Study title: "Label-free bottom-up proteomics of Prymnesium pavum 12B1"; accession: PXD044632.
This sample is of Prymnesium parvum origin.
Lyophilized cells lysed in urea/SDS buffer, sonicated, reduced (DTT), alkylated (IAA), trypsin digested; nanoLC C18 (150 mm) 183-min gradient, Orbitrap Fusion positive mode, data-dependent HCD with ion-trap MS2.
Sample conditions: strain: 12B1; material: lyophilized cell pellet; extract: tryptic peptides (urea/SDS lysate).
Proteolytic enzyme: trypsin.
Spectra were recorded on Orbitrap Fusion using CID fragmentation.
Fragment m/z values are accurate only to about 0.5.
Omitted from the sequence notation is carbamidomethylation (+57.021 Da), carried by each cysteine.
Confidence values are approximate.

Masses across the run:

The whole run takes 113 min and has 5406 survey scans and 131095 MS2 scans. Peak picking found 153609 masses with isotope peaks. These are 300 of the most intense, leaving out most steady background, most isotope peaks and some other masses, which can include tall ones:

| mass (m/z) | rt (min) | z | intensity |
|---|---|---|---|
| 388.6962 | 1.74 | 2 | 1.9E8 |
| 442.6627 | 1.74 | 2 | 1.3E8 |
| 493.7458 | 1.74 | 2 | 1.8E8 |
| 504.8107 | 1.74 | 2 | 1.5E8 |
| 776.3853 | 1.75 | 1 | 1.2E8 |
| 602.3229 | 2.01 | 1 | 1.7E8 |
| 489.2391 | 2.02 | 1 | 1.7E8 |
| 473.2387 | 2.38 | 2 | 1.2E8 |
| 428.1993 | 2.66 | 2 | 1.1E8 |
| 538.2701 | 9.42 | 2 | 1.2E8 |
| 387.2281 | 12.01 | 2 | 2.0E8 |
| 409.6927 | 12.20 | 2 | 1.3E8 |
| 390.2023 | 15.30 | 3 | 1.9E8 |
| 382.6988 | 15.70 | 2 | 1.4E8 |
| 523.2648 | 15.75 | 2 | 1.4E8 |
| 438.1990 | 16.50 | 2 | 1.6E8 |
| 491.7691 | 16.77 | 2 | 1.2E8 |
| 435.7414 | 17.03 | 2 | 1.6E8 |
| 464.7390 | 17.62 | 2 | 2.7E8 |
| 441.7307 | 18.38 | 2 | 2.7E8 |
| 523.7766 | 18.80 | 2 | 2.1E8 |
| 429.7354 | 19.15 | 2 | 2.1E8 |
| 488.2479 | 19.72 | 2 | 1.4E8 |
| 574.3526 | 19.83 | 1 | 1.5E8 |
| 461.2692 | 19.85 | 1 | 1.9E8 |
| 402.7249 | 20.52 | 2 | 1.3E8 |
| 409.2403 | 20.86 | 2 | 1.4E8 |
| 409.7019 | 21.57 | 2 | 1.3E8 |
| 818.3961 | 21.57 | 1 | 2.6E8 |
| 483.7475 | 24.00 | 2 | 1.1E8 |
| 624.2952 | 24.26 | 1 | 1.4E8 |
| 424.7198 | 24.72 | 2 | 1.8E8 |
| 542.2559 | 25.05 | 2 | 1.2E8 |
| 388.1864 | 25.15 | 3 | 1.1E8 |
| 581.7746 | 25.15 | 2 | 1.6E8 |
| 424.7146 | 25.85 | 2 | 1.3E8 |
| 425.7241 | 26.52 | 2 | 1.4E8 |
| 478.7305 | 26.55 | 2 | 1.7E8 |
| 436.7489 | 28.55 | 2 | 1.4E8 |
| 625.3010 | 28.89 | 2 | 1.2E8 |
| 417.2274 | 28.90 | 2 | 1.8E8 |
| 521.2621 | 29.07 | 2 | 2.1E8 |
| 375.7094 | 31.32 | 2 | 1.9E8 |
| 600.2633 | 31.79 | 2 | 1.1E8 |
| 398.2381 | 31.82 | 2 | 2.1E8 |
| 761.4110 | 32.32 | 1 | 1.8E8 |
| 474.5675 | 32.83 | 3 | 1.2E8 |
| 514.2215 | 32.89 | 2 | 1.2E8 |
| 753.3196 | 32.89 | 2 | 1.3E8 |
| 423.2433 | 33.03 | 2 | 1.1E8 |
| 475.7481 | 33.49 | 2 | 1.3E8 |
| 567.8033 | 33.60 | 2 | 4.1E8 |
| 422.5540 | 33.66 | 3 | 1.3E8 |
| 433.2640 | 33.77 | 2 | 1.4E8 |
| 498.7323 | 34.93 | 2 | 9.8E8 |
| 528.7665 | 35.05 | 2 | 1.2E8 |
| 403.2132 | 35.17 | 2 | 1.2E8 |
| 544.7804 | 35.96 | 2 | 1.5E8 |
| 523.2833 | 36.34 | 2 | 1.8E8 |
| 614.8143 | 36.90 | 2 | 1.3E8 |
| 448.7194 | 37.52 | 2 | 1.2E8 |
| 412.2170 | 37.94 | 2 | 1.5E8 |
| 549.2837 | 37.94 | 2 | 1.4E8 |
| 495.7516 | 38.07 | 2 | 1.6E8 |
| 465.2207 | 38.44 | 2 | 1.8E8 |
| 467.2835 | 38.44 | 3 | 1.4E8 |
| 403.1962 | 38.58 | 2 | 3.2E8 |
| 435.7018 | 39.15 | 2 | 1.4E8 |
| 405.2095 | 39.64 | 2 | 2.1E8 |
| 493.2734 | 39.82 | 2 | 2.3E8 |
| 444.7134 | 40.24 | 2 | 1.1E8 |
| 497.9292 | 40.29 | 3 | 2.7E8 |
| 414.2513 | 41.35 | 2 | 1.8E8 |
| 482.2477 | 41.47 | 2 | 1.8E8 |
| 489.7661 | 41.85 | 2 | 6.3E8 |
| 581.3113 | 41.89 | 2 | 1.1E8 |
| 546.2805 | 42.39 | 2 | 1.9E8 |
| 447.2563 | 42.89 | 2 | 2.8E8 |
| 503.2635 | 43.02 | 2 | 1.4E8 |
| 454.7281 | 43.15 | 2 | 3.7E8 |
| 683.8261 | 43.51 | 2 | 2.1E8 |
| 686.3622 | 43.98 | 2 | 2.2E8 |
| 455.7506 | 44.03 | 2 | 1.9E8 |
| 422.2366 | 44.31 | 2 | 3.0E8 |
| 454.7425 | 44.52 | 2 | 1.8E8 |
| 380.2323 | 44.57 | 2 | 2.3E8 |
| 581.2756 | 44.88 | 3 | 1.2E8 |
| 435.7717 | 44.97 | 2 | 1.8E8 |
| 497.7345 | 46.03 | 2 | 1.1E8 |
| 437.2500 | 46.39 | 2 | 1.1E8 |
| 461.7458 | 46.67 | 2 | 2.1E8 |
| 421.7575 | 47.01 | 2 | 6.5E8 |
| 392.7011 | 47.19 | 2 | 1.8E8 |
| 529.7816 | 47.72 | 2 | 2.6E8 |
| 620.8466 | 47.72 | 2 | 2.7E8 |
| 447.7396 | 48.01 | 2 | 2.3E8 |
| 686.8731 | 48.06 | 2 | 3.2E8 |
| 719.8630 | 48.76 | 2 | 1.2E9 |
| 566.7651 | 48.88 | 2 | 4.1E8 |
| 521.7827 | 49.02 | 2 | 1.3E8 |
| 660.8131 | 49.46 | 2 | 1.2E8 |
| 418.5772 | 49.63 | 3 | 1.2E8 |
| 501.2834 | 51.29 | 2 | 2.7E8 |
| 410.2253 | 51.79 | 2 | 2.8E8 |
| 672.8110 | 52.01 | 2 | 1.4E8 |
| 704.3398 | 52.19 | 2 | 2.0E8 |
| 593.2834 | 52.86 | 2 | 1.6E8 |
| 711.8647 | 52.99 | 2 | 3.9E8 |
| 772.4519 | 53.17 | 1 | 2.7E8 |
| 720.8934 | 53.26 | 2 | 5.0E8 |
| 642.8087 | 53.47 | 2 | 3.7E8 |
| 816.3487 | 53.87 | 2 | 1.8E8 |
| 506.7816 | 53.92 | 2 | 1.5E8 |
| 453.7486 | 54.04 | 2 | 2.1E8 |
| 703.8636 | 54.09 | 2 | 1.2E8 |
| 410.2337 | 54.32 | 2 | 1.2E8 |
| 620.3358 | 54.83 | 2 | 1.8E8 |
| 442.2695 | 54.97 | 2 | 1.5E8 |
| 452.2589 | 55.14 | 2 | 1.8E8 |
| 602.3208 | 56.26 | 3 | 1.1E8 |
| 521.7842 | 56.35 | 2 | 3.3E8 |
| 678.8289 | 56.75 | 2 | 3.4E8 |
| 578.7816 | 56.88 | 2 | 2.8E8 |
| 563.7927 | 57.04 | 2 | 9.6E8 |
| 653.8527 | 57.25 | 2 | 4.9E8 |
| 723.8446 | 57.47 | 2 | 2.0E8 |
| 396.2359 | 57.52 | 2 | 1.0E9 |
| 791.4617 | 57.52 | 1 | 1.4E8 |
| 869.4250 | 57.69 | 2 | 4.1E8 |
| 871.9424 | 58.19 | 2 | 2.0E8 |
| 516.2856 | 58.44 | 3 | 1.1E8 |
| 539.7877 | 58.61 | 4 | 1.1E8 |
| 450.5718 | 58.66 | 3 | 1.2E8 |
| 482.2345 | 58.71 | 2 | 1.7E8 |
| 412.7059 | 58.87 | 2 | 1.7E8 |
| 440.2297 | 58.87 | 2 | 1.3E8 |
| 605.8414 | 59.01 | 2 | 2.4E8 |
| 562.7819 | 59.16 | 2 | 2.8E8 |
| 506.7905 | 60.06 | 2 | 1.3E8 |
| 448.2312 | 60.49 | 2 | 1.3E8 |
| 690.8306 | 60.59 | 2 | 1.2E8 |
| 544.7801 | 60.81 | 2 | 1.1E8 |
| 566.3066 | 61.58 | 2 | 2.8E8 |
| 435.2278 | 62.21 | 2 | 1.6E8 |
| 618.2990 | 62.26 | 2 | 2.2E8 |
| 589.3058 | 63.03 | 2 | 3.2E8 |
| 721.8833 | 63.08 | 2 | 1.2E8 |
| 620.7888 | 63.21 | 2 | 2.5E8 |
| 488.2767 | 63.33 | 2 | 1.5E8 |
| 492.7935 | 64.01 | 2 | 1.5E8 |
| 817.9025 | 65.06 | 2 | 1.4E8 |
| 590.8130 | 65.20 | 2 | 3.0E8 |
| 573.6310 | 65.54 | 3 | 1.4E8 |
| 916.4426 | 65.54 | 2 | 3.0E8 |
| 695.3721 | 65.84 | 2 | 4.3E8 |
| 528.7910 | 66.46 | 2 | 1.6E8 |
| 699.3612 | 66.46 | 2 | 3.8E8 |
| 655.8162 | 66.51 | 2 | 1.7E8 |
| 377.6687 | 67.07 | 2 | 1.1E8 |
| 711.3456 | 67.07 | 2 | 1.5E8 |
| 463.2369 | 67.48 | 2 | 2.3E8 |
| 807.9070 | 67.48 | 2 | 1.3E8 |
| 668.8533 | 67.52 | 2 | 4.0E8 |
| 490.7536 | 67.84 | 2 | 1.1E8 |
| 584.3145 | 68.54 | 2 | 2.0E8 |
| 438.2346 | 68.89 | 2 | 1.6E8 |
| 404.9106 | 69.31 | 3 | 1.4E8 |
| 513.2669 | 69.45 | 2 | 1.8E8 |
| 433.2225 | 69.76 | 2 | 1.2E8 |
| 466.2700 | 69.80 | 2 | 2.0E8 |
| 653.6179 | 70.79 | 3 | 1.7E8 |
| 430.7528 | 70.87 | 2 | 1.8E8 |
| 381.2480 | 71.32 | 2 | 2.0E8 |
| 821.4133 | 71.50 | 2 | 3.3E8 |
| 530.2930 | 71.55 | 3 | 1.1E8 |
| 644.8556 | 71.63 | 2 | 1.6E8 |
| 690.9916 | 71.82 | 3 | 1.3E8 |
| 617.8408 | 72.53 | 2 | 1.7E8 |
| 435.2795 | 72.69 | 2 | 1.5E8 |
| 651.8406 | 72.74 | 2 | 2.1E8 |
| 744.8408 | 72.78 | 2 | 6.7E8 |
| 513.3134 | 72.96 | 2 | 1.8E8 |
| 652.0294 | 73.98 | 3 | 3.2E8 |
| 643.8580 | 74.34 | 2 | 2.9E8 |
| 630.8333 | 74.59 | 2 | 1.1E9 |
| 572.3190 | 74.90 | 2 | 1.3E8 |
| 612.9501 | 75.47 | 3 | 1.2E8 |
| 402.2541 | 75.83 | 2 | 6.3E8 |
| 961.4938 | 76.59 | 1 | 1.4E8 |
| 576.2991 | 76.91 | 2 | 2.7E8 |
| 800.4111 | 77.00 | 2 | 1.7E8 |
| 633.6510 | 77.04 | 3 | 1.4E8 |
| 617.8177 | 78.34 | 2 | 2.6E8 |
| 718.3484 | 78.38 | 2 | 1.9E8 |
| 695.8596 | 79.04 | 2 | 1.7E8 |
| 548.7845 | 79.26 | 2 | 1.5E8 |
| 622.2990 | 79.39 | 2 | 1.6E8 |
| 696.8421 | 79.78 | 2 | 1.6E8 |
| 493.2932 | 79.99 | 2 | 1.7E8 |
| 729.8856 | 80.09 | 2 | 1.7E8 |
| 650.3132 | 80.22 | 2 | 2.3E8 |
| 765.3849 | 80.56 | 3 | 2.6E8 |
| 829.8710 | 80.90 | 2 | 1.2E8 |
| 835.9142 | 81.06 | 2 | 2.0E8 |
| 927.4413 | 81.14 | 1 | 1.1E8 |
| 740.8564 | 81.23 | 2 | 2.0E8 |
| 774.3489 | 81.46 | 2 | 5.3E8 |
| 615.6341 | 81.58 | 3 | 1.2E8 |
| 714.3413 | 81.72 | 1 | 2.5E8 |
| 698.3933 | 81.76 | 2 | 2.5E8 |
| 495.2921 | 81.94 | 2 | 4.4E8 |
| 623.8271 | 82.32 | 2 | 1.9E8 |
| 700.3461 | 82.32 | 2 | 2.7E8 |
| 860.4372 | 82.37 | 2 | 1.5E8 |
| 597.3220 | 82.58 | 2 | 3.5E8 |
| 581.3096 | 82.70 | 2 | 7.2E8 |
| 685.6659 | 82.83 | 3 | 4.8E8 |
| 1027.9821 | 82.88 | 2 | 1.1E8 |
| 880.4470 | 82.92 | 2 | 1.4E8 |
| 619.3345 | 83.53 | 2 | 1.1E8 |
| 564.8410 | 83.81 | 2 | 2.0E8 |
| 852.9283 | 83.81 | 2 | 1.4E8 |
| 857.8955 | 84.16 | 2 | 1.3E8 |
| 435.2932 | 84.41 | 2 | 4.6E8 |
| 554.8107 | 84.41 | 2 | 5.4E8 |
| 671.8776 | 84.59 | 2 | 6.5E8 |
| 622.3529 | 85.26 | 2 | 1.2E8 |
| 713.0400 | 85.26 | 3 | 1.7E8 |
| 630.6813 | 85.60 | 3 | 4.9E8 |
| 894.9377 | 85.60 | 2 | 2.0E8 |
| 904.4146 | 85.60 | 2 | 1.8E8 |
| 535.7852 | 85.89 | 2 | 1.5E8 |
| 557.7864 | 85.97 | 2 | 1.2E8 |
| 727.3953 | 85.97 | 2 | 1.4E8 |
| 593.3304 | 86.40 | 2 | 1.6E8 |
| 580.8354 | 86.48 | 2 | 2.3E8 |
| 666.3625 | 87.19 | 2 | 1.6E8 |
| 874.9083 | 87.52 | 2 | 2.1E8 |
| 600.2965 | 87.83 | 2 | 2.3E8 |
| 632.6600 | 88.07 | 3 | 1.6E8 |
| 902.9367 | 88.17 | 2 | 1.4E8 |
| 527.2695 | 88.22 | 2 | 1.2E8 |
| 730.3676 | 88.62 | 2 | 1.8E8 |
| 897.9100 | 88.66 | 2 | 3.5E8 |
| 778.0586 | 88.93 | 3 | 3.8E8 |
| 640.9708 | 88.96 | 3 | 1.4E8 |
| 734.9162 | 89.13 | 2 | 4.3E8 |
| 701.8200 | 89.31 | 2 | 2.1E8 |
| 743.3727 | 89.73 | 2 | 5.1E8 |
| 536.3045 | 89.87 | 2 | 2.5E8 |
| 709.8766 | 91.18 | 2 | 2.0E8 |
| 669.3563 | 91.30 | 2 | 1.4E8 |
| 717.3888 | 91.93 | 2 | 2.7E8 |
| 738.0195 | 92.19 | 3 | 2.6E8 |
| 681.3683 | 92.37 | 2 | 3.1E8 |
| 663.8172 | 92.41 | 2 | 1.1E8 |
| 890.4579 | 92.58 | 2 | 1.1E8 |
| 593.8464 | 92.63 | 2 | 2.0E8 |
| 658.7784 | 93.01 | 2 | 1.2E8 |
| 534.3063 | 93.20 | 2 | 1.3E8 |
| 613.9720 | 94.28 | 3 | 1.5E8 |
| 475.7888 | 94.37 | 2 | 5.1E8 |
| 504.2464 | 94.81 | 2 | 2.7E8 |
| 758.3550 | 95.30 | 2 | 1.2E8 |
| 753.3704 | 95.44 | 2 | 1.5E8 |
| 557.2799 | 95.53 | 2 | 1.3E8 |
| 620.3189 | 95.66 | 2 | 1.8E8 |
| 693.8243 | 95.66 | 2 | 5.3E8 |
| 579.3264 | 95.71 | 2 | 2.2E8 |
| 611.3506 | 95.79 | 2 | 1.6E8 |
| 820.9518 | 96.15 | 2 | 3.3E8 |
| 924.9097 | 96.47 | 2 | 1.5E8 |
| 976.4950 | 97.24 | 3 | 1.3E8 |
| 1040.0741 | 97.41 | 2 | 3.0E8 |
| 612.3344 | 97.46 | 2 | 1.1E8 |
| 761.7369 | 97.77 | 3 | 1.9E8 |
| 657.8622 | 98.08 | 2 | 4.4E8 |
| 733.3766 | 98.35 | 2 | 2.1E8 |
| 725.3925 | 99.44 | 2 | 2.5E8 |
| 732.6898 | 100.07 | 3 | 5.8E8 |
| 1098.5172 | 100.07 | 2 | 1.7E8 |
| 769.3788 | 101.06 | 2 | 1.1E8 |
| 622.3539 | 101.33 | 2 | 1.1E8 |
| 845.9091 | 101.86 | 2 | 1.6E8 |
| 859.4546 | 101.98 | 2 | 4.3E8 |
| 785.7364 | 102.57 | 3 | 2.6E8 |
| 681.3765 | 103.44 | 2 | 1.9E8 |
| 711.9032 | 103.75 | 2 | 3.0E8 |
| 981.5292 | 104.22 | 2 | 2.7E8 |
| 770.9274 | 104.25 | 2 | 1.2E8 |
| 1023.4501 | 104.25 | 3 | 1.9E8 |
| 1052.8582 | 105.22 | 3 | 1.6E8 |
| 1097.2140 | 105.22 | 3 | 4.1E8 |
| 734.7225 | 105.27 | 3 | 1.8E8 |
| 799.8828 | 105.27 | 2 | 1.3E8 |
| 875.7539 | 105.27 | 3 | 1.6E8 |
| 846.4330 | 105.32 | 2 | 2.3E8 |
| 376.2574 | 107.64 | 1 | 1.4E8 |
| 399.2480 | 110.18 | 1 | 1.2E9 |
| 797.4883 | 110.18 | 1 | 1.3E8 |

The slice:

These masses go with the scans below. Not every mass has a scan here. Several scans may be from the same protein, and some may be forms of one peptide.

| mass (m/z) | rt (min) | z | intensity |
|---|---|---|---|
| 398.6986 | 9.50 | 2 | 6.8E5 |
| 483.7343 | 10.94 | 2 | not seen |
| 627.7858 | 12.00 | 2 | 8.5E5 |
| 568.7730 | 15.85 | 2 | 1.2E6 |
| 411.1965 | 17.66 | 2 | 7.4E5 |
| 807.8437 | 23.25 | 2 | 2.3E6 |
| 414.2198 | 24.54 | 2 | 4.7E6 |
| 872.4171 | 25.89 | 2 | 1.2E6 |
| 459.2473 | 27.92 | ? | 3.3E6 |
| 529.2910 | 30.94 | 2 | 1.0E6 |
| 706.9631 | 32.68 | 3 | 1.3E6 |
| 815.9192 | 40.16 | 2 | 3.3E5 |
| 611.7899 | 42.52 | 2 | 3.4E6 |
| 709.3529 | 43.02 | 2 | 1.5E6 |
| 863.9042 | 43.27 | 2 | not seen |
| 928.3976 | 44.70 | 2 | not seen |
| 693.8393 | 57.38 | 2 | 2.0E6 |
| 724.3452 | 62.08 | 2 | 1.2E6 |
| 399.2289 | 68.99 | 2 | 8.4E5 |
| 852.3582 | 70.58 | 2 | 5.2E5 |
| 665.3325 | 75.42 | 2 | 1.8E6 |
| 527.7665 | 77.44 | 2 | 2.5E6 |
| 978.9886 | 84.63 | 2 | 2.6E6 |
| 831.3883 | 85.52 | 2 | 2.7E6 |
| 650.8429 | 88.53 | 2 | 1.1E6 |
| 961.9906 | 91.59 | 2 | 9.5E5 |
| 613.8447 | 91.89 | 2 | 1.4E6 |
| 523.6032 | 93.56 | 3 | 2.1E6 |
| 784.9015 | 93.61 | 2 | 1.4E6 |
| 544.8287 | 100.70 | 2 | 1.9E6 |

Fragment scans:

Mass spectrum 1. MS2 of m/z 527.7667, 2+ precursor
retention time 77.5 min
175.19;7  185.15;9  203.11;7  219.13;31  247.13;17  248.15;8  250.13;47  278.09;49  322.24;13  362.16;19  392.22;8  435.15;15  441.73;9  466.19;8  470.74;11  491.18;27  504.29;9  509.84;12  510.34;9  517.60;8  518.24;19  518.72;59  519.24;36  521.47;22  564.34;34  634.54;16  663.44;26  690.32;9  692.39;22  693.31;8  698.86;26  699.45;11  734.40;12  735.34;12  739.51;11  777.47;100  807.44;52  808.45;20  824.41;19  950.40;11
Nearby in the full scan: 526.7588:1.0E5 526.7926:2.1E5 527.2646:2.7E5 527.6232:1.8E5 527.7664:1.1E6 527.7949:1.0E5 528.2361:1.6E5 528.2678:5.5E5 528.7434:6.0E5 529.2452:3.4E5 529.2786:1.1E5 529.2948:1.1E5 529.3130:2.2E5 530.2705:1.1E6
First choice: NYNVELFR, 0.90
Assignments:
ion	m/z
y6+	777.47
precursor-H2O++	518.72
b2+	278.09
a2+	250.13
y4+	564.34
b4+	491.18
y5+	663.44
y3+	435.15
y2+	322.24
y7++	470.74
b3+	392.22
y1+	175.19

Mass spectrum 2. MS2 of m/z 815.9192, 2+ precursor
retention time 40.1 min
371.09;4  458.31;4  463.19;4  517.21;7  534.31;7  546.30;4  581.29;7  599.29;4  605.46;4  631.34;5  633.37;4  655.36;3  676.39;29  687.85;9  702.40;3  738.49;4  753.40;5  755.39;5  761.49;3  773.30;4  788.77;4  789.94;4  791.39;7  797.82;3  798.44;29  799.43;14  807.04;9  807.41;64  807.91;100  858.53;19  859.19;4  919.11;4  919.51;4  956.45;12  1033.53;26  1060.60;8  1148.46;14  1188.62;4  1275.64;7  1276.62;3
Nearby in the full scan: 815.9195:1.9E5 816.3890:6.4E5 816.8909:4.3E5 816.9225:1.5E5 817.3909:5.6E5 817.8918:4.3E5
First choice: ANGISQTTPQSSGALAK, 0.90
Source protein: beta-ketoacyl-[acyl-carrier-protein] synthase I (AB1Y20_021677, A0AB34JM92)
Assignments:
ion	m/z
precursor-NH3++	807.91
precursor-H2O++	807.41
y9+	858.53
y11+	1060.60
y13+	1275.64
b8-H2O+	755.39
b8+	773.30
y6+	546.30
y12+	1188.62
y7+	633.37
b7-NH3+	655.36
y13+ isotope	1276.62
y8+	761.49

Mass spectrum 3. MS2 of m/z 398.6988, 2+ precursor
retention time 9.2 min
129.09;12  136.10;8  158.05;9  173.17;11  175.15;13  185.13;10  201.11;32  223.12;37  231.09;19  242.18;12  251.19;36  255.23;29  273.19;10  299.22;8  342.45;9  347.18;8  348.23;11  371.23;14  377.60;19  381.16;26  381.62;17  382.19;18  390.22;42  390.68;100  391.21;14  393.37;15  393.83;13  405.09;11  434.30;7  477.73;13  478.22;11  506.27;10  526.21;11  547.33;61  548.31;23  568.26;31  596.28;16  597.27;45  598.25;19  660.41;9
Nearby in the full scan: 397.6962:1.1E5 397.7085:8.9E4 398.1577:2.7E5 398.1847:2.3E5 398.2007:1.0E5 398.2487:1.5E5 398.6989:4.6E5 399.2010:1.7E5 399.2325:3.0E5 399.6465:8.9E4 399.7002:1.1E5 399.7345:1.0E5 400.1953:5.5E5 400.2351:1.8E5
First choice: no peptide assigned

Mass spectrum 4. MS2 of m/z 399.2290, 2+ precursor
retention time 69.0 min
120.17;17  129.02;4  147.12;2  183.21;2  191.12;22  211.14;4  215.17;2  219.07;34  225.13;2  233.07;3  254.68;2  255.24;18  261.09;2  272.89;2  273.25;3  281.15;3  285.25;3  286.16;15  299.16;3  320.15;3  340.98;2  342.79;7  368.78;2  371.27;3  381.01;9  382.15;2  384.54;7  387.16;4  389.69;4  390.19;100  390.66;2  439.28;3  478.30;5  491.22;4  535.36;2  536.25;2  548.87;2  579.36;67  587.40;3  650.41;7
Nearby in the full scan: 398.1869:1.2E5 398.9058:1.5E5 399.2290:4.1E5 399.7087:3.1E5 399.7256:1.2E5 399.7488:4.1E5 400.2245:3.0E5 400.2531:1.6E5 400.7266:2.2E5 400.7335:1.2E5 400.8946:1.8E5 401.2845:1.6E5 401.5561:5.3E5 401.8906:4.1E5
First choice: FATLFAK, 0.50; something else, 0.50
Source protein: Thioesterase domain-containing protein (AB1Y20_023469, A0AB34JFJ6), if the peptide is right
Assignments:
ion	m/z
precursor-H2O++	390.19
y5+	579.36
b2+	219.07
a2+	191.12
y6+	650.41
y4+	478.30
y1-H2O+	129.02
b3+	320.15
y1+	147.12

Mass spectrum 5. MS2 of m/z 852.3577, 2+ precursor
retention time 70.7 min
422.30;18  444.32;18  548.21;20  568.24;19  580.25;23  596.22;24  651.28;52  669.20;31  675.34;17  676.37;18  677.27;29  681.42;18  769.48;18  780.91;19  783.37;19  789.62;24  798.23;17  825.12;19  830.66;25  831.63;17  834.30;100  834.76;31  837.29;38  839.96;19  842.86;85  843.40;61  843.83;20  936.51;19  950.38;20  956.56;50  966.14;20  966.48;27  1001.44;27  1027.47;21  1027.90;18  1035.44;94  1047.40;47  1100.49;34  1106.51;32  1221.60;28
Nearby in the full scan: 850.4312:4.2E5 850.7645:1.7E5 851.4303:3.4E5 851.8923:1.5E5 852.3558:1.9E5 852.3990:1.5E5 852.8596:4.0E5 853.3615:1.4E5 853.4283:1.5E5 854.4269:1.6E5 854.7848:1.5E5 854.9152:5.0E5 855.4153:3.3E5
First choice: EYYAAAWGDEAQSDK, 0.90
Source protein: C3H1-type domain-containing protein (AB1Y20_016728, A0AB34IBW6)
Assignments:
ion	m/z
y9+	1035.44
precursor-H2O++	842.86
b6-H2O+	651.28
b7-H2O+	837.29
y10+	1106.51
b6+	669.20
y6+	677.27
b5-H2O+	580.25
b9+	1027.47
y5+	548.21

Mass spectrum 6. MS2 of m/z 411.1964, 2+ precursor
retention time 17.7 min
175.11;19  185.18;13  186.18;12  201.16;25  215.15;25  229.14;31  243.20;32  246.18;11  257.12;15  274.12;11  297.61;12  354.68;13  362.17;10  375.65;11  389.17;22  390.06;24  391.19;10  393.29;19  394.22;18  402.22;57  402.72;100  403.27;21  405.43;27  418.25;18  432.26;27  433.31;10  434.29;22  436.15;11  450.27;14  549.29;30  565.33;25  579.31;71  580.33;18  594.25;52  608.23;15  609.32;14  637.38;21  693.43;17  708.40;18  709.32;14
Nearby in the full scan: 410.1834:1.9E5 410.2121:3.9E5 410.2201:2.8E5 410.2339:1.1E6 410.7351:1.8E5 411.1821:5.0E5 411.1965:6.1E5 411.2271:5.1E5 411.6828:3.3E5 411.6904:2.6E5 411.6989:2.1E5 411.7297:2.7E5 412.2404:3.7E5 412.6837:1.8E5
First choice: AGGAFGGER, 0.85; something else, 0.15
Assignments:
ion	m/z
precursor-H2O++	402.22
y5+	565.33
y1+	175.11
y4+	418.25
y7+	693.43
b4+	257.12

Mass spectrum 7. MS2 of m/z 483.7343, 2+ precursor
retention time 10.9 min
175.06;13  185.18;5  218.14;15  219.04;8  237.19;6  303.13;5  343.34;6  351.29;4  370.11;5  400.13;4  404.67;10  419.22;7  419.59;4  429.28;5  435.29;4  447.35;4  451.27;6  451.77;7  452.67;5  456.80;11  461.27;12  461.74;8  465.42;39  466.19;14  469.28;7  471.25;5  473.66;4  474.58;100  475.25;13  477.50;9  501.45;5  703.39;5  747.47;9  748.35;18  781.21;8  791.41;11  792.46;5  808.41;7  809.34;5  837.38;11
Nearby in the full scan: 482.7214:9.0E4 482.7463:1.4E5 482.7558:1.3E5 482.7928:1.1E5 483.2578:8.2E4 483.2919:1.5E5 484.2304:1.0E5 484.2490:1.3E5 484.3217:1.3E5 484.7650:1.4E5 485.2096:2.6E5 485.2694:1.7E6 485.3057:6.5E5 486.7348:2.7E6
First choice: unassigned

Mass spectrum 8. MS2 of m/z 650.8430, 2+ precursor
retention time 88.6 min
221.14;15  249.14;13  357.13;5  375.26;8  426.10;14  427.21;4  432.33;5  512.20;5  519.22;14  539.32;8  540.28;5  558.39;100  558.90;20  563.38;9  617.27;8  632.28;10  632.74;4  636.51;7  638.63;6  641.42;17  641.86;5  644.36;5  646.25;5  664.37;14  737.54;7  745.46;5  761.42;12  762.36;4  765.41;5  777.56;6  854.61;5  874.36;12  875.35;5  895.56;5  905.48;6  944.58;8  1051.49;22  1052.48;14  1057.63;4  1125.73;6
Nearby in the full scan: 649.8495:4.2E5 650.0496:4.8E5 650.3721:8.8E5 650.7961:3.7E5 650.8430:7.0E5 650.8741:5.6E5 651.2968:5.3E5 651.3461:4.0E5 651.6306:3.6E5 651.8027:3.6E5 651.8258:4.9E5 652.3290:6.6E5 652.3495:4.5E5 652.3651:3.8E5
First choice: NELAQLLSQER, 0.90
Source protein: PDZ domain-containing protein (AB1Y20_015345, A0AB34JXF9)
Assignments:
ion	m/z
y4+	519.22
y5+	632.28
y8+	944.58
b5-NH3+	539.32
precursor-H2O++	641.86
b7-NH3+	765.41
b3+	357.13
y6+	745.46
y3+	432.33
y9+	1057.63

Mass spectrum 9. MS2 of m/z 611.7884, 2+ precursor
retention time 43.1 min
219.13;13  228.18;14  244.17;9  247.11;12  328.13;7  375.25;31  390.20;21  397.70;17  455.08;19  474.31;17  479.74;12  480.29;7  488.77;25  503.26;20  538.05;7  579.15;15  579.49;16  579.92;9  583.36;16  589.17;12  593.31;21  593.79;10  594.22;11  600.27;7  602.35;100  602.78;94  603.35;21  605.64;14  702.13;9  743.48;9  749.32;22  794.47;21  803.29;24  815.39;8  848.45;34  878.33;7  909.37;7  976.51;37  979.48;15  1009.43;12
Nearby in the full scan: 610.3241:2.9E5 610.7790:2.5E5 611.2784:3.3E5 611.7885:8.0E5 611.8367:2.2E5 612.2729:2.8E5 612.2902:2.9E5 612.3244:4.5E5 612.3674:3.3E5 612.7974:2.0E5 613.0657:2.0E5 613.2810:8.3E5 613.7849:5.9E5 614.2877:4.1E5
First choice: FVQVDCTEPK, 0.99
Source protein: Thioredoxin domain-containing protein (AB1Y20_018118, A0AB34JR06)
Assignments:
ion	m/z
precursor-H2O++	602.35
y8+	976.51
y7+	848.45
b3+	375.25
y8++	488.77
y6+	749.32
y4+ or b4+	474.31
b8+	979.48
a2+	219.13
b2+	247.11
y2+	244.17

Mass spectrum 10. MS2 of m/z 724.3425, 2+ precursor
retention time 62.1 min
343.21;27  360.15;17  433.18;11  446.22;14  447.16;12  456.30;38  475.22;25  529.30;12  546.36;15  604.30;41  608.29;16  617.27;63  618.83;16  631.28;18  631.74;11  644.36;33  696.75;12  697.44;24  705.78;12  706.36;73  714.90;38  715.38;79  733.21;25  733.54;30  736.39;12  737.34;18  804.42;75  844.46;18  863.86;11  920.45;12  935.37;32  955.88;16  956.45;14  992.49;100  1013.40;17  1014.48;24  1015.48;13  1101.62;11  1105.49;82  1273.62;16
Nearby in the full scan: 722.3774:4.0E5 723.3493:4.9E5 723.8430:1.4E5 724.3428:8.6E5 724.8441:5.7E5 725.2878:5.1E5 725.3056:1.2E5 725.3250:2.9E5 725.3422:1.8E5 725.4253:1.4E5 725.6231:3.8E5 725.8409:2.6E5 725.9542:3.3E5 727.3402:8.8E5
First choice: TLQLGMAEEDGQR, 0.99
Source protein: Uncharacterized protein (AB1Y20_015978, A0AB34K2K9)
Assignments:
ion	m/z
y9+	992.49
y10+	1105.49
y7+	804.42
y11++	617.27
y5+	604.30
precursor-H2O++	714.90
b4+	456.30
b6+	644.36
y8+	935.37
y6+	733.54
b3+	343.21
y4+	475.22
b7-H2O+	697.44
b8+	844.46
y3+	360.15
b12+	1273.62
y11-H2O++	608.29
b9-NH3+	956.45

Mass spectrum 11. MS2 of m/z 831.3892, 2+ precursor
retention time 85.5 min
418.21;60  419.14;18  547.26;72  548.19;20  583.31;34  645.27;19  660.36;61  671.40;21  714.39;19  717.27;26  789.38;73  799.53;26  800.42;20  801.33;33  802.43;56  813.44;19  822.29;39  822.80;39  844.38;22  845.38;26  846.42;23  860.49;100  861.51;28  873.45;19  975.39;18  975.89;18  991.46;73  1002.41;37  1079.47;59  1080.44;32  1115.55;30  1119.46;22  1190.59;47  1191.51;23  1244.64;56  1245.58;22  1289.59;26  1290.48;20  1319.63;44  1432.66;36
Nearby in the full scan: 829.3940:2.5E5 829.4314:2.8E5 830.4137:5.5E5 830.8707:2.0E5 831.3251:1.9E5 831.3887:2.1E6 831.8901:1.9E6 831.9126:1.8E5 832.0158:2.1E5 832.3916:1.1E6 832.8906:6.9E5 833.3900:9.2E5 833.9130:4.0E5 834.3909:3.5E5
First choice: TQLEAQMAELEGADR, 0.99
Source protein: cysteine-S-conjugate beta-lyase (AB1Y20_003963, A0AB34J873)
Assignments:
ion	m/z
y8+	860.49
y7+	789.38
y9+	991.46
y5+	547.26
y6+	660.36
y4+	418.21
b11+	1244.64
b7+	802.43
y11+	1190.59
y12+	1319.63
precursor-H2O++	822.29
b9+	1002.41
y13+	1432.66
b10+	1115.55
y8+ isotope	861.51
a8+	845.38
y11+ isotope	1191.51
y10+	1119.46
b11+ isotope	1245.58
b6+	671.40
y5+ isotope	548.19
b8+	873.45
y4+ isotope	419.14

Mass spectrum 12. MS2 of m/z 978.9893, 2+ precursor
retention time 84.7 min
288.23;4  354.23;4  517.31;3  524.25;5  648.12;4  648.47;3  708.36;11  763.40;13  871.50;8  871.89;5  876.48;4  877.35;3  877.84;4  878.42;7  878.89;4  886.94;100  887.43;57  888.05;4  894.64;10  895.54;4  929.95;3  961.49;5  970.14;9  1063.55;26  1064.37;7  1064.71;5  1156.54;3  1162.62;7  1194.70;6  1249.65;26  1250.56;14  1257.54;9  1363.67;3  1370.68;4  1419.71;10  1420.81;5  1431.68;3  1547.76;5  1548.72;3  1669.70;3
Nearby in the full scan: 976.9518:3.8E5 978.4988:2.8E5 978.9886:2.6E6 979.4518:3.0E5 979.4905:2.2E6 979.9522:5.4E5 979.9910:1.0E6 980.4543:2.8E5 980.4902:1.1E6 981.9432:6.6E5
First choice: IAPQQGISVSNVDMNDLR, 0.99
Source protein: cysteine-S-conjugate beta-lyase (AB1Y20_003963, A0AB34J873)
Assignments:
ion	m/z
y16++	886.94
y11+	1249.65
y9+	1063.55
y11+ isotope	1250.56
y6+	763.40
b7+	708.36
y13+	1419.71
b9+	894.64
precursor-H2O++	970.14
y10+	1162.62
y9+ isotope	1064.37
b12+	1194.70
y13+ isotope	1420.81
y14+	1547.76
b9+ isotope	895.54
b9-H2O+	876.48
y2+	288.23
y5+	648.47
y4+	517.31
b16+	1669.70
y14+ isotope	1548.72
b9-H2O+ isotope	877.35

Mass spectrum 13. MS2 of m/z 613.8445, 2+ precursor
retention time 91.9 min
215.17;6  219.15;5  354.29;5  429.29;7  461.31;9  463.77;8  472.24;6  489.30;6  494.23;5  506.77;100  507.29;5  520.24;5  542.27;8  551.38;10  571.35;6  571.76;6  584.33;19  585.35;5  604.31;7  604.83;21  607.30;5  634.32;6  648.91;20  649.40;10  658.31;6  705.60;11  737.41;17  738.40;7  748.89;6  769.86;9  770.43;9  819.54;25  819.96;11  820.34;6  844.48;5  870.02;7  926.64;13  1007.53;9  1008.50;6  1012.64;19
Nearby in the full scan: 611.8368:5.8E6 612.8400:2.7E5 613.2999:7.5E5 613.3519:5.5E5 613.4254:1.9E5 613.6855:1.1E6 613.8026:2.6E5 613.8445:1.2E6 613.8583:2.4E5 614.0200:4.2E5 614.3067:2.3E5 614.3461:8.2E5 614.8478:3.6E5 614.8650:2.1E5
First choice: LTPAWLEVAAR, 0.90
Source protein: Thioredoxin domain-containing protein (AB1Y20_018118, A0AB34JR06)
Assignments:
ion	m/z
y9++	506.77
precursor-H2O++	604.83
y9+	1012.64
b5-H2O+	551.38
b2+	215.17
y6+	658.31
y7+	844.48

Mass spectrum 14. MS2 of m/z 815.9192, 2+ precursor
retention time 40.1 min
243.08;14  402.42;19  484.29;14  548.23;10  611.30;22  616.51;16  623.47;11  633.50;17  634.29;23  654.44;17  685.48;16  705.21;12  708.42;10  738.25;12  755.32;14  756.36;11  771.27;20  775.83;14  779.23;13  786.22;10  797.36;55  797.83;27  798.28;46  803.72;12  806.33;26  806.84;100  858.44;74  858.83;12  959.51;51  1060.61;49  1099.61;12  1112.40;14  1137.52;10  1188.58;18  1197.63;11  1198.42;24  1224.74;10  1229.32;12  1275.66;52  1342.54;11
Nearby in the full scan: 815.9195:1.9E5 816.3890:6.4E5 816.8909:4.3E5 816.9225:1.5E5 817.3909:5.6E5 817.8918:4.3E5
Same precursor as scan 2 and at about the same time. Shared peaks include that scan's y7+, y9+, y11+, y12+ and y13+.
First choice: ANGISQTTPQSSGALAK, 0.99
Source protein: beta-ketoacyl-[acyl-carrier-protein] synthase I (AB1Y20_021677, A0AB34JM92)
Assignments:
ion	m/z
precursor-H2O++	806.84
y9+	858.44
y13+	1275.66
y10+	959.51
y11+	1060.61
y4+	402.42
y12+	1188.58
y7+	633.50
b7-H2O+	654.44
b8-H2O+	755.32
b3+	243.08

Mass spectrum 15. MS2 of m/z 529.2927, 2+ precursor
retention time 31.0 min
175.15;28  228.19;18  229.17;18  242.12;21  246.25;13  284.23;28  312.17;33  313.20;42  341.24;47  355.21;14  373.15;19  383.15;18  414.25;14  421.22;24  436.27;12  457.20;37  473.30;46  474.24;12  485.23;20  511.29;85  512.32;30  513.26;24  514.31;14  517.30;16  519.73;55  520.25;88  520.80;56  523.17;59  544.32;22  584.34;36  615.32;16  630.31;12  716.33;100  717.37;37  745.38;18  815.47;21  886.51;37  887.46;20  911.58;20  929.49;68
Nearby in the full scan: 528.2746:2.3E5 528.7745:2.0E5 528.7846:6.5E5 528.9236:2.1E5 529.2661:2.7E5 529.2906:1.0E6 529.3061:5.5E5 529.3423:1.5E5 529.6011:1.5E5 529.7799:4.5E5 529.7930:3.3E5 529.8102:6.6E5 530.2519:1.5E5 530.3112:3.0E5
First choice: VAGM[Oxidation]VAAPVAR, 0.99
Source protein: Uncharacterized protein (AB1Y20_007711, A0AB34IXN7)
Assignments:
ion	m/z
precursor-H2O++	520.25
y6+	584.34
y1+	175.15
y2-NH3+	229.17
b3+ or y2-H2O+	228.19
a6+	517.30
y2+	246.25

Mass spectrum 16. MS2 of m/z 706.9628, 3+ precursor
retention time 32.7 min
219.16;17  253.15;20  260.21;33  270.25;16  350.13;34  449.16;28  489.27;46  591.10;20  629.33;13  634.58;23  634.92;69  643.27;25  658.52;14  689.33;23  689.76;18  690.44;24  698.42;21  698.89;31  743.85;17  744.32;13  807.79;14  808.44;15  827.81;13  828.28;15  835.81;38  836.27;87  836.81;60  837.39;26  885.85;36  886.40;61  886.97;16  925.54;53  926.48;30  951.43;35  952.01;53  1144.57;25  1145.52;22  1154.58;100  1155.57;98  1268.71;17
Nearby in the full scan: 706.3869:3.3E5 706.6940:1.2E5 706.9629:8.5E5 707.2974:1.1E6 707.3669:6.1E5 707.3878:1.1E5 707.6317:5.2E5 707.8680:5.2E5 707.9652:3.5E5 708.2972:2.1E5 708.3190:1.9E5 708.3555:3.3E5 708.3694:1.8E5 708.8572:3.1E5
First choice: SMMVGQNGQGNQGHDQSMGR, 0.90
Source protein: Protein krueppel (AB1Y20_022924, A0AB34JFL2)
Assignments:
ion	m/z
y16++	836.27
y17++	885.85
b3+	350.13
b4+	449.16
y18+++	634.58
b2+	219.16
y15++	807.79

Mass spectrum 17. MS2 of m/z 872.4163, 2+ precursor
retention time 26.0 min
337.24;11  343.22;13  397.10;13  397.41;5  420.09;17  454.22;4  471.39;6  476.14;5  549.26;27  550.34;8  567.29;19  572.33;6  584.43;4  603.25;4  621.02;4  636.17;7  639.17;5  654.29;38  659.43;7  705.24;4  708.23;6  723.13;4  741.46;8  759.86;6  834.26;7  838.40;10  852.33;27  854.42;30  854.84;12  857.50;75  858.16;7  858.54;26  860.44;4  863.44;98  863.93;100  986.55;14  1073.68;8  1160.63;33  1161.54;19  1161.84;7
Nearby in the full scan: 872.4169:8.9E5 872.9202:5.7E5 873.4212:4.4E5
First choice: QPQTESSEPTSTQPVK, 0.99
Source protein: Protein krueppel (AB1Y20_022924, A0AB34JFL2)
Assignments:
ion	m/z
precursor-H2O++	863.44
y8+	857.50
b6-NH3+	654.29
y11+	1160.63
b5-NH3+	567.29
y11+ isotope	1161.54
y9+	986.55
y3+	343.22
b3-NH3+	337.24
b7-NH3+	741.46
y10+	1073.68
y6+	659.43
y4+	471.39
y14++	759.86
y5+	572.33
b5+	584.43
y4-NH3+	454.22

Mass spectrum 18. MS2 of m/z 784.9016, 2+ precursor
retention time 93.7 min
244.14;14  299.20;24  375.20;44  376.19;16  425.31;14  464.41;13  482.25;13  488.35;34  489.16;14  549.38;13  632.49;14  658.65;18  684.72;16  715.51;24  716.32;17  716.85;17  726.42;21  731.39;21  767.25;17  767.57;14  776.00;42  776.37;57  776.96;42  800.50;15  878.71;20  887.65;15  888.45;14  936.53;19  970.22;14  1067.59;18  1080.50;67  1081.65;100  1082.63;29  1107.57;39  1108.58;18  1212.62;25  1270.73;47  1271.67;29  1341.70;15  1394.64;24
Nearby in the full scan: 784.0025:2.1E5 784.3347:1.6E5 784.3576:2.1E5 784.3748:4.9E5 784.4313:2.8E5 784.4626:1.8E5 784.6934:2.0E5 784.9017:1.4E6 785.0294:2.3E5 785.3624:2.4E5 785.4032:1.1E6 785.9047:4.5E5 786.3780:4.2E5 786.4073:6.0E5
First choice: NLAYNDYGGLILSR, 0.99
Source protein: Uncharacterized protein (AB1Y20_001610, A0AB34KCI5)
Assignments:
ion	m/z
b10+	1081.65
precursor-H2O++	776.37
y11+	1270.73
y3+	375.20
y10+	1107.57
y4+	488.35
y11+ isotope	1271.67
b10+ isotope	1082.63
b3+	299.20
y7+	715.51
b13+	1394.64
y8+	878.71
y6+	658.65
y10+ isotope	1108.58
y3+ isotope	376.19
y12+	1341.70
y4+ isotope	489.16
y2-H2O+	244.14

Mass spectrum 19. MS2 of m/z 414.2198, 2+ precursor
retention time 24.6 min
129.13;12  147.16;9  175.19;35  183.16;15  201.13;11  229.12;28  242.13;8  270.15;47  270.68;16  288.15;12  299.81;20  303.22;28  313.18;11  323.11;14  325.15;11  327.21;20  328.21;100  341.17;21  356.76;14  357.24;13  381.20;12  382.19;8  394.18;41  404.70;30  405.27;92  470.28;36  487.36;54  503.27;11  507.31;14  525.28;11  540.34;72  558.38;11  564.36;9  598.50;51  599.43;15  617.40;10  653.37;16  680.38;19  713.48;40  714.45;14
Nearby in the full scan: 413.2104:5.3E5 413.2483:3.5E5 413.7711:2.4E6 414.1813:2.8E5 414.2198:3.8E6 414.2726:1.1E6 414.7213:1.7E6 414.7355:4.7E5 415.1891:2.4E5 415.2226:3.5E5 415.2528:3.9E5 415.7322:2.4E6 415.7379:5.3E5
First choice: no reliable match

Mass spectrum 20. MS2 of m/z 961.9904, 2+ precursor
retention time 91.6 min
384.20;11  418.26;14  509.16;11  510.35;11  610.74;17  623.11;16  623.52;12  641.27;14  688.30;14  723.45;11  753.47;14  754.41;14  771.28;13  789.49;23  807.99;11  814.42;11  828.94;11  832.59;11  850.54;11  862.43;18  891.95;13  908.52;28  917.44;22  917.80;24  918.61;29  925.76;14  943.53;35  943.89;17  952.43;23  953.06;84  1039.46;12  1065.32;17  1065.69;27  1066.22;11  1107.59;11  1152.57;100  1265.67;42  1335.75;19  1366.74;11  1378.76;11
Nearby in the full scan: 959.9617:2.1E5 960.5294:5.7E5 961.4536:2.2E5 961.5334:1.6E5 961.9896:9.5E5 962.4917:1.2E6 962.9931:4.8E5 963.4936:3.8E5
First choice: QASGGGSLLSFETGNVALSK, 0.90
Source protein: cysteine-S-conjugate beta-lyase (AB1Y20_003963, A0AB34J873)
Assignments:
ion	m/z
y11+	1152.57
precursor-H2O++	953.06
y12+	1265.67
y9+	918.61
y10+	1065.69
y8+	789.49
y18++	862.43
y4+	418.26
b8-NH3+	641.27
b9-H2O+	753.47
y7+	688.30
b9+	771.28
b5-NH3+	384.20
y13+	1378.76

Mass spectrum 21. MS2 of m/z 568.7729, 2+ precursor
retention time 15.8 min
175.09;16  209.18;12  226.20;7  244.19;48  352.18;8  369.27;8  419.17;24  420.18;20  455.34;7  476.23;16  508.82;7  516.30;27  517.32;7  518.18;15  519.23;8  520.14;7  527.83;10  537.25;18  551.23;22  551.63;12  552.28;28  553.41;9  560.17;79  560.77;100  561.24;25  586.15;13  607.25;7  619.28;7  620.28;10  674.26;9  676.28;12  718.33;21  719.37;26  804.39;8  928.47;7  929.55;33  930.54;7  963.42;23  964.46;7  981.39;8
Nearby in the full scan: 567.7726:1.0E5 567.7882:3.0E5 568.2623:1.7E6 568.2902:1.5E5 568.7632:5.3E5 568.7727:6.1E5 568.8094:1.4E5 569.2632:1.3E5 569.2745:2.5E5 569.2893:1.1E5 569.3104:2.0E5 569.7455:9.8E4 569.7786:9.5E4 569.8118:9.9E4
First choice: unassigned

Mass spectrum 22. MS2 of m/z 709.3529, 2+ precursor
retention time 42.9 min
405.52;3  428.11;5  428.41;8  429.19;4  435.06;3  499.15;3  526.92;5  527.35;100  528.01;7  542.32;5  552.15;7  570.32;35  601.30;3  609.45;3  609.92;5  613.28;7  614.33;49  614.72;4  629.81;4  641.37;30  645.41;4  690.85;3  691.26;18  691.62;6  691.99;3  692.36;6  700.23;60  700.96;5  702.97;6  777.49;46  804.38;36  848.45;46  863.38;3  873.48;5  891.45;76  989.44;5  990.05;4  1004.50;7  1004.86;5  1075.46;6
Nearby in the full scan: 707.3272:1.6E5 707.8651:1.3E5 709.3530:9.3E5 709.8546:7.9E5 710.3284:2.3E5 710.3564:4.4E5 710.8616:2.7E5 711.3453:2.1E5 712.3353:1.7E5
First choice: AAAEAGVAYSPPASR, 0.90
Source protein: cysteine-S-conjugate beta-lyase (AB1Y20_003963, A0AB34J873)
Assignments:
ion	m/z
y5+	527.35
b10+	891.45
precursor-H2O++	700.23
y6+	614.33
y7+	777.49
y8+	848.45
b9+	804.38
b7+	570.32
b8+	641.37
y10+	1004.50
b10-H2O+	873.48
a7+	542.32

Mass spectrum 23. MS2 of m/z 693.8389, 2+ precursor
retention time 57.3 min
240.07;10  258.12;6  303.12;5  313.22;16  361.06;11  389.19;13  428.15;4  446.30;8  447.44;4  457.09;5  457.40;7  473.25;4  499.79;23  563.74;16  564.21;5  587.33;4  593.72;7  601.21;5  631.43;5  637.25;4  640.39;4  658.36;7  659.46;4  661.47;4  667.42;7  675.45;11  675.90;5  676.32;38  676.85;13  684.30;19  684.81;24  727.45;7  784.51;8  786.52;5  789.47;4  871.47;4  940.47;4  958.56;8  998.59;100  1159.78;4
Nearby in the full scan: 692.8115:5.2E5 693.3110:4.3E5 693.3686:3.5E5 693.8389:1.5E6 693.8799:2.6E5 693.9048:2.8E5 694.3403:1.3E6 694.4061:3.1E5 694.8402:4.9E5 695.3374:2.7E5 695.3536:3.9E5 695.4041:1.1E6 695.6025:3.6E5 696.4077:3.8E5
First choice: LSGMPDQANGLGAR, 0.99
Source protein: Protein krueppel (AB1Y20_022924, A0AB34JFL2)
Assignments:
ion	m/z
y10+	998.59
precursor-H2O++	684.81
y10++	499.79
b4+	389.19
a4+	361.06
b3-H2O+	240.07
y12++	593.72
y7+	658.36
b3+	258.12
y8+	786.52
y3+	303.12
b6+	601.21
y5+	473.25
y6+	587.33
y13++	637.25
y7-H2O+	640.39
y7+ isotope	659.46

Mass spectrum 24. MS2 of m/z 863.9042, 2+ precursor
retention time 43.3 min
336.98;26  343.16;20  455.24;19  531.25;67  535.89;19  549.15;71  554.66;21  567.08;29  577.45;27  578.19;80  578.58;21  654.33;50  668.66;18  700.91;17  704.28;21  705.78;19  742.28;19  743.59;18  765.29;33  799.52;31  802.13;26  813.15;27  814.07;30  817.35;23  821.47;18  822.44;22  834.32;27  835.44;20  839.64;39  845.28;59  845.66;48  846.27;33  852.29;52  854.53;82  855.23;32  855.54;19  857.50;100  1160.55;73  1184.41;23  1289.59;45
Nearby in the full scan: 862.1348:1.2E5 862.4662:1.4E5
Relative to scan 17, the neutral mass is about 17.02 Da lighter. Recurring here: scan 17's y3+, y8+ and y11+. Moved by the same mass: scan 17's b5+ to 567.08.
First choice: [Gln->pyro-Glu]-QPQTESSEPTSTQPVK, 0.90
Source protein: Protein krueppel (AB1Y20_022924, A0AB34JFL2)
Assignments:
ion	m/z
y8+	857.50
precursor-H2O++	854.53
y11+	1160.55
b5-H2O+	549.15
b8-H2O+	852.29
b6+	654.33
y12+	1289.59
b5+	567.08
b3+	336.98
y3+	343.16
y7-H2O+	742.28

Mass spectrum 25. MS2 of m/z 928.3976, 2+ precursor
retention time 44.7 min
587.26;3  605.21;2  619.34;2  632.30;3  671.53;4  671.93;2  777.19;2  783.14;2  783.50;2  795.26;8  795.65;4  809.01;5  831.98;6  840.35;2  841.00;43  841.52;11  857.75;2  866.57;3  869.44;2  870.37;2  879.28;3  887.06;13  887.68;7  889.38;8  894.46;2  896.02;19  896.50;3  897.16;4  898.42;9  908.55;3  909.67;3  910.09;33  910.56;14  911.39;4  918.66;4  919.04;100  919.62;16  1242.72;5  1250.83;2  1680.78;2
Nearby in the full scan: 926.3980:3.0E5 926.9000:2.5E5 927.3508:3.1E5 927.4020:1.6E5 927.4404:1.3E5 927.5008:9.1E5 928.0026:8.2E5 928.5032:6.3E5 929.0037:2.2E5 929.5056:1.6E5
First choice: M[Oxidation]EECGSVSADCAGVLVR, 0.50; something else, 0.50
Source protein: Uncharacterized protein (AB1Y20_008072, A0AB34IVC8), if the peptide is right
Assignments:
ion	m/z
precursor-H2O++	919.04
b8+	896.02
y8+	889.38
b7+	809.01
b5-H2O+	605.21

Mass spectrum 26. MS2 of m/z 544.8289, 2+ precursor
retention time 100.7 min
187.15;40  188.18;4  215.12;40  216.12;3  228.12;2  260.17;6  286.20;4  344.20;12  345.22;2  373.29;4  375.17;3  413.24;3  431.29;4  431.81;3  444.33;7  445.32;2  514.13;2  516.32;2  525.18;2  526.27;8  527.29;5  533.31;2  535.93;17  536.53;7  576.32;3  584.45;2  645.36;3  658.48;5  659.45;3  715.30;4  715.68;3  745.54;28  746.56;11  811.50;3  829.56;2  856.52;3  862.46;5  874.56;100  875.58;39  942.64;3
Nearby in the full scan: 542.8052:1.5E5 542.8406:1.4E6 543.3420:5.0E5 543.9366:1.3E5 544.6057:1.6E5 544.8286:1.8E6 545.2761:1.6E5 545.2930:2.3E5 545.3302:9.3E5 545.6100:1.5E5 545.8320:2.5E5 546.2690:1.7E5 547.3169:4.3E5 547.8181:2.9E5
First choice: TLESLTALLK, 0.99
Source protein: C3H1-type domain-containing protein (AB1Y20_016728, A0AB34IBW6)
Assignments:
ion	m/z
y8+	874.56
a2+	187.15
b2+	215.12
y8+ isotope	875.58
y7+	745.54
precursor-H2O++	535.93
b3+	344.20
y7+ isotope	746.56
b5-H2O+	526.27
y4+	444.33
y2+	260.17
y6+	658.48
y3+	373.29
b4+	431.29
b9+	942.64
b6+	645.36
b4-H2O+	413.24
b8-H2O+	811.50
y8-H2O+	856.52
b8+	829.56
a5+	516.32
y4+ isotope	445.32

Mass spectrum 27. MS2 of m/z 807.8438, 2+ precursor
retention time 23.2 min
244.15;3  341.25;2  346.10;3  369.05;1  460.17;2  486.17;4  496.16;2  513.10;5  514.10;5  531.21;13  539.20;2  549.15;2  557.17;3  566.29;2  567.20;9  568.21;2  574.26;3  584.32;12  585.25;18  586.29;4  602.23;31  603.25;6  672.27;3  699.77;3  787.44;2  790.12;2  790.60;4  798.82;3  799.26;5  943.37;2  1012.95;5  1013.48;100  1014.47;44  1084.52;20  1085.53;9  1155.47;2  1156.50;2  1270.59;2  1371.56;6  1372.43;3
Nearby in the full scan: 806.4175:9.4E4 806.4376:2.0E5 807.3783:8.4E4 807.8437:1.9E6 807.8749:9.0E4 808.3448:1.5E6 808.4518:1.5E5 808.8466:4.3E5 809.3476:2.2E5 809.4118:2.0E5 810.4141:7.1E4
First choice: SEENAAPEDGENGAPK, 0.99
Source protein: C3H1-type domain-containing protein (AB1Y20_016728, A0AB34IBW6)
Assignments:
ion	m/z
y10+	1013.48
y10+ isotope	1014.47
b6+	602.23
y11+	1084.52
b6-NH3+	585.25
b5+	531.21
b6-H2O+	584.32
y11+ isotope	1085.53
b14+	1371.56
b6+ isotope	603.25
b5-H2O+	513.10
y5+	486.17
b6-NH3+ isotope	586.29
y2+	244.15
y14++	699.77
y7+	672.27
b3+	346.10
b14+ isotope	1372.43
precursor-H2O++	798.82
a6+	574.26
y12+	1155.47
y12+ isotope	1156.50
b4+	460.17
b9+	943.37

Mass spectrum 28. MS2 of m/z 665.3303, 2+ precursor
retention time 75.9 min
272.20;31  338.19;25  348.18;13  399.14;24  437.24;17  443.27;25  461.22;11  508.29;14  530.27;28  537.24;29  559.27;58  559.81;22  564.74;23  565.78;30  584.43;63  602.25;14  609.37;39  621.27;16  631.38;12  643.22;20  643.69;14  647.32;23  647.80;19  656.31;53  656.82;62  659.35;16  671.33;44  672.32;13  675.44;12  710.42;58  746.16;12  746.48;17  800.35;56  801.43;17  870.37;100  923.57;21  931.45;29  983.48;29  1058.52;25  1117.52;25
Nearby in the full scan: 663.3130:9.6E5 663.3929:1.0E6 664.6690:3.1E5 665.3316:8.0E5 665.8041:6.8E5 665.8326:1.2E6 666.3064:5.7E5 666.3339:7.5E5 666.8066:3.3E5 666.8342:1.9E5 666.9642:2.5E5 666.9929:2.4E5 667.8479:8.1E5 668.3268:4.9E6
First choice: LVWMESPTNPR, 0.99
Source protein: cysteine-S-conjugate beta-lyase (AB1Y20_003963, A0AB34J873)
Assignments:
ion	m/z
y5+	584.43
precursor-H2O++	656.82
y9++	559.27
y7+	800.35
y6+	671.33
y2+	272.20
y8+	931.45
b4+	530.27
b9+	1058.52
y9+	1117.52
b3+	399.14
y7+ isotope	801.43
b6+	746.48
b5+	659.35
y6+ isotope	672.32
a5+	631.38

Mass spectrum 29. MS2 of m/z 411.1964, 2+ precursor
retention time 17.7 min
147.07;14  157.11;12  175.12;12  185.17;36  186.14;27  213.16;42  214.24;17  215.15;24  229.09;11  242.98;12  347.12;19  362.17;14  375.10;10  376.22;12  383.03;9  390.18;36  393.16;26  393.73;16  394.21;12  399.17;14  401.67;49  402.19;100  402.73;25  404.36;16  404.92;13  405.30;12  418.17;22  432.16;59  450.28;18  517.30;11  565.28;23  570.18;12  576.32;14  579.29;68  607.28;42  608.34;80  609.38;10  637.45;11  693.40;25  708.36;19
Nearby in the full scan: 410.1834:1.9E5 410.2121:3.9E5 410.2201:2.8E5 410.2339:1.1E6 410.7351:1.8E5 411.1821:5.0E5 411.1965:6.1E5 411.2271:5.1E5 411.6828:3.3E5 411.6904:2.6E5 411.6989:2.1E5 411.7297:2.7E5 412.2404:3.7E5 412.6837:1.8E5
First choice: AGGGFGAER, 0.80; AGGAFGGER, 0.15
Source protein: RRM domain-containing protein (AB1Y20_018091, A0AB34JNN1), if the peptide is right
Assignments (top candidate):
ion	m/z
precursor-H2O++	402.19
y5+	579.29
y4+	432.16
b5+	390.18
b3+	186.14
y7+	693.40
a4+	215.15
a5+	362.17
y1-H2O+	157.11
y1+	175.12
b4+	242.98
y3+	375.10

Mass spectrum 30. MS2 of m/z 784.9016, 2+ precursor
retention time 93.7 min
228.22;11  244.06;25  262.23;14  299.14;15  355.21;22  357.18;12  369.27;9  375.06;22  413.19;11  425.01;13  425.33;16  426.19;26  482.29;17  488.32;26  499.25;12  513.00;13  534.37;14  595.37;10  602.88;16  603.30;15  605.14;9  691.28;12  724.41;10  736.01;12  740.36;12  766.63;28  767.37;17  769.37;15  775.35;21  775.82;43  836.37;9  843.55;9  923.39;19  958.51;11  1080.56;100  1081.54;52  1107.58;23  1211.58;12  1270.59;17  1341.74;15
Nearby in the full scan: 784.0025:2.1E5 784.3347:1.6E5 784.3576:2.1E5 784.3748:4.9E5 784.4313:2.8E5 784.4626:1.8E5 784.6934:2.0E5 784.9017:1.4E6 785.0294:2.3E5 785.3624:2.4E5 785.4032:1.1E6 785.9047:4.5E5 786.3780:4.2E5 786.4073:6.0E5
The same precursor as scan 18 and at about the same time. Shared peaks include scan 18's b3+, y4+, y10+, y11+ and y12+.
First choice: NLAYNDYGGLILSR, 0.99
Source protein: Uncharacterized protein (AB1Y20_001610, A0AB34KCI5)
Assignments:
ion	m/z
precursor-H2O++	775.82
y4+	488.32
y2-H2O+	244.06
y10+	1107.58
y11+	1270.59
b3+	299.14
y12+	1341.74
y2+	262.23
b6+	691.28
y3-H2O+	357.18
b2+	228.22
b7-H2O+	836.37

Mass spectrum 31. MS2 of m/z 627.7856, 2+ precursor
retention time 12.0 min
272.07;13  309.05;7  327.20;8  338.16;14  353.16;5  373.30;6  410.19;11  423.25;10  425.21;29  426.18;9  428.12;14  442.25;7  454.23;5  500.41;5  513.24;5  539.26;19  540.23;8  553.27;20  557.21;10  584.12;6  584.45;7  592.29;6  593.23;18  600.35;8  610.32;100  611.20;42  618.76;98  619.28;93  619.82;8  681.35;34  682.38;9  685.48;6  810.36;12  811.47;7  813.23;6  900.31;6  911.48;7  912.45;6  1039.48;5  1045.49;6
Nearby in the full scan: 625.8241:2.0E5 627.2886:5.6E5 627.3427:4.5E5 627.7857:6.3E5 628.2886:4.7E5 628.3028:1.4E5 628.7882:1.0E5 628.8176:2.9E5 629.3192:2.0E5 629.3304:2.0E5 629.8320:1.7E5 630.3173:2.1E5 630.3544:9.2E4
First choice: QSQTEQQSYR, 0.99
Source protein: Protein krueppel (AB1Y20_022924, A0AB34JFL2)
Assignments:
ion	m/z
precursor-H2O++	618.76
y5+	681.35
y3+	425.21
y4+	553.27
y2+	338.16
b4-NH3+	428.12
y6+	810.36
b5-NH3+	557.21
y3+ isotope	426.18
y5+ isotope	682.38
b3-NH3+	327.20
y7+	911.48
y6+ isotope	811.47
b8-NH3+	900.31
y8+	1039.48

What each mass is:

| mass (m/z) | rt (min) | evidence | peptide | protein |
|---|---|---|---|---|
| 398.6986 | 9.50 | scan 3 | unknown | - |
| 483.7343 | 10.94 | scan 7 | unknown | - |
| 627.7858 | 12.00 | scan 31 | QSQTEQQSYR | Protein krueppel (A0AB34JFL2) |
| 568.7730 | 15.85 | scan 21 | unknown | - |
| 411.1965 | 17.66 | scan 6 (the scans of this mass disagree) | AGGAFGGER | - |
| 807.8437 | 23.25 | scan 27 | SEENAAPEDGENGAPK | C3H1-type domain-containing protein (A0AB34IBW6) |
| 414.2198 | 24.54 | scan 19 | unknown | - |
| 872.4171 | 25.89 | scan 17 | QPQTESSEPTSTQPVK | Protein krueppel (A0AB34JFL2) |
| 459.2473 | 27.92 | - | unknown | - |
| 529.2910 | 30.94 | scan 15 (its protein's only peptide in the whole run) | VAGM[Oxidation]VAAPVAR | Uncharacterized protein (A0AB34IXN7) (rests on one peptide) |
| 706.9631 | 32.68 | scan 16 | SMMVGQNGQGNQGHDQSMGR | Protein krueppel (A0AB34JFL2) |
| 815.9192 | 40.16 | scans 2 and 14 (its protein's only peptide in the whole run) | ANGISQTTPQSSGALAK | beta-ketoacyl-[acyl-carrier-protein] synthase I (A0AB34JM92) (rests on one peptide) |
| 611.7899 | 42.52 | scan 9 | FVQVDCTEPK | Thioredoxin domain-containing protein (A0AB34JR06) |
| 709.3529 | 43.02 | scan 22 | AAAEAGVAYSPPASR | cysteine-S-conjugate beta-lyase (A0AB34J873) |
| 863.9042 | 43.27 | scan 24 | [Gln->pyro-Glu]-QPQTESSEPTSTQPVK | Protein krueppel (A0AB34JFL2) |
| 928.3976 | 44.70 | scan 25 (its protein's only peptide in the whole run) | M[Oxidation]EECGSVSADCAGVLVR (only a guess) | Uncharacterized protein (A0AB34IVC8), if the peptide is right (rests on one peptide) |
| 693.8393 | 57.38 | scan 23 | LSGMPDQANGLGAR | Protein krueppel (A0AB34JFL2) |
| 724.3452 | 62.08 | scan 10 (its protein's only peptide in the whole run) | TLQLGMAEEDGQR | Uncharacterized protein (A0AB34K2K9) (rests on one peptide) |
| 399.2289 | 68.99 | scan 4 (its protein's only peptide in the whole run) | FATLFAK (uncertain) | Thioesterase domain-containing protein (A0AB34JFJ6), if the peptide is right (rests on one peptide) |
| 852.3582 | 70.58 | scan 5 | EYYAAAWGDEAQSDK | C3H1-type domain-containing protein (A0AB34IBW6) |
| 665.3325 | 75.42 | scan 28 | LVWMESPTNPR | cysteine-S-conjugate beta-lyase (A0AB34J873) |
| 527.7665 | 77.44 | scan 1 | NYNVELFR | - |
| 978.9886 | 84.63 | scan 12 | IAPQQGISVSNVDMNDLR | cysteine-S-conjugate beta-lyase (A0AB34J873) |
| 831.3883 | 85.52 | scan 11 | TQLEAQMAELEGADR | cysteine-S-conjugate beta-lyase (A0AB34J873) |
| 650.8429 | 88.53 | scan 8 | NELAQLLSQER | PDZ domain-containing protein (A0AB34JXF9) |
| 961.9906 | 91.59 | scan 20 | QASGGGSLLSFETGNVALSK | cysteine-S-conjugate beta-lyase (A0AB34J873) |
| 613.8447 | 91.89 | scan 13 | LTPAWLEVAAR | Thioredoxin domain-containing protein (A0AB34JR06) |
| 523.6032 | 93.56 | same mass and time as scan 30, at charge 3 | NLAYNDYGGLILSR | Uncharacterized protein (A0AB34KCI5) |
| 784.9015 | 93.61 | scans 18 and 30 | NLAYNDYGGLILSR | Uncharacterized protein (A0AB34KCI5) |
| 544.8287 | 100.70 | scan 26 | TLESLTALLK | C3H1-type domain-containing protein (A0AB34IBW6) |

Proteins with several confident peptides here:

- Scans 5, 26 and 27: 3 peptides of C3H1-type domain-containing protein (AB1Y20_016728, A0AB34IBW6). These scans cover residues 88-102, 116-125 and 501-516 of its 591 residues.
- Scans 9 and 13: 2 peptides of Thioredoxin domain-containing protein (AB1Y20_018118, A0AB34JR06). These scans cover residues 406-416 and 428-437 of its 809 residues.
- Scans 11, 12, 20, 22 and 28: 5 peptides of cysteine-S-conjugate beta-lyase (AB1Y20_003963, A0AB34J873). These scans cover residues 95-109, 150-167, 179-189, 331-350 and 421-435 of its 437 residues.
- Scans 16, 17, 23, 24 and 31: 4 peptides of Protein krueppel (AB1Y20_022924, A0AB34JFL2). These scans cover residues 217-232, 395-414 and 437-460 of its 545 residues.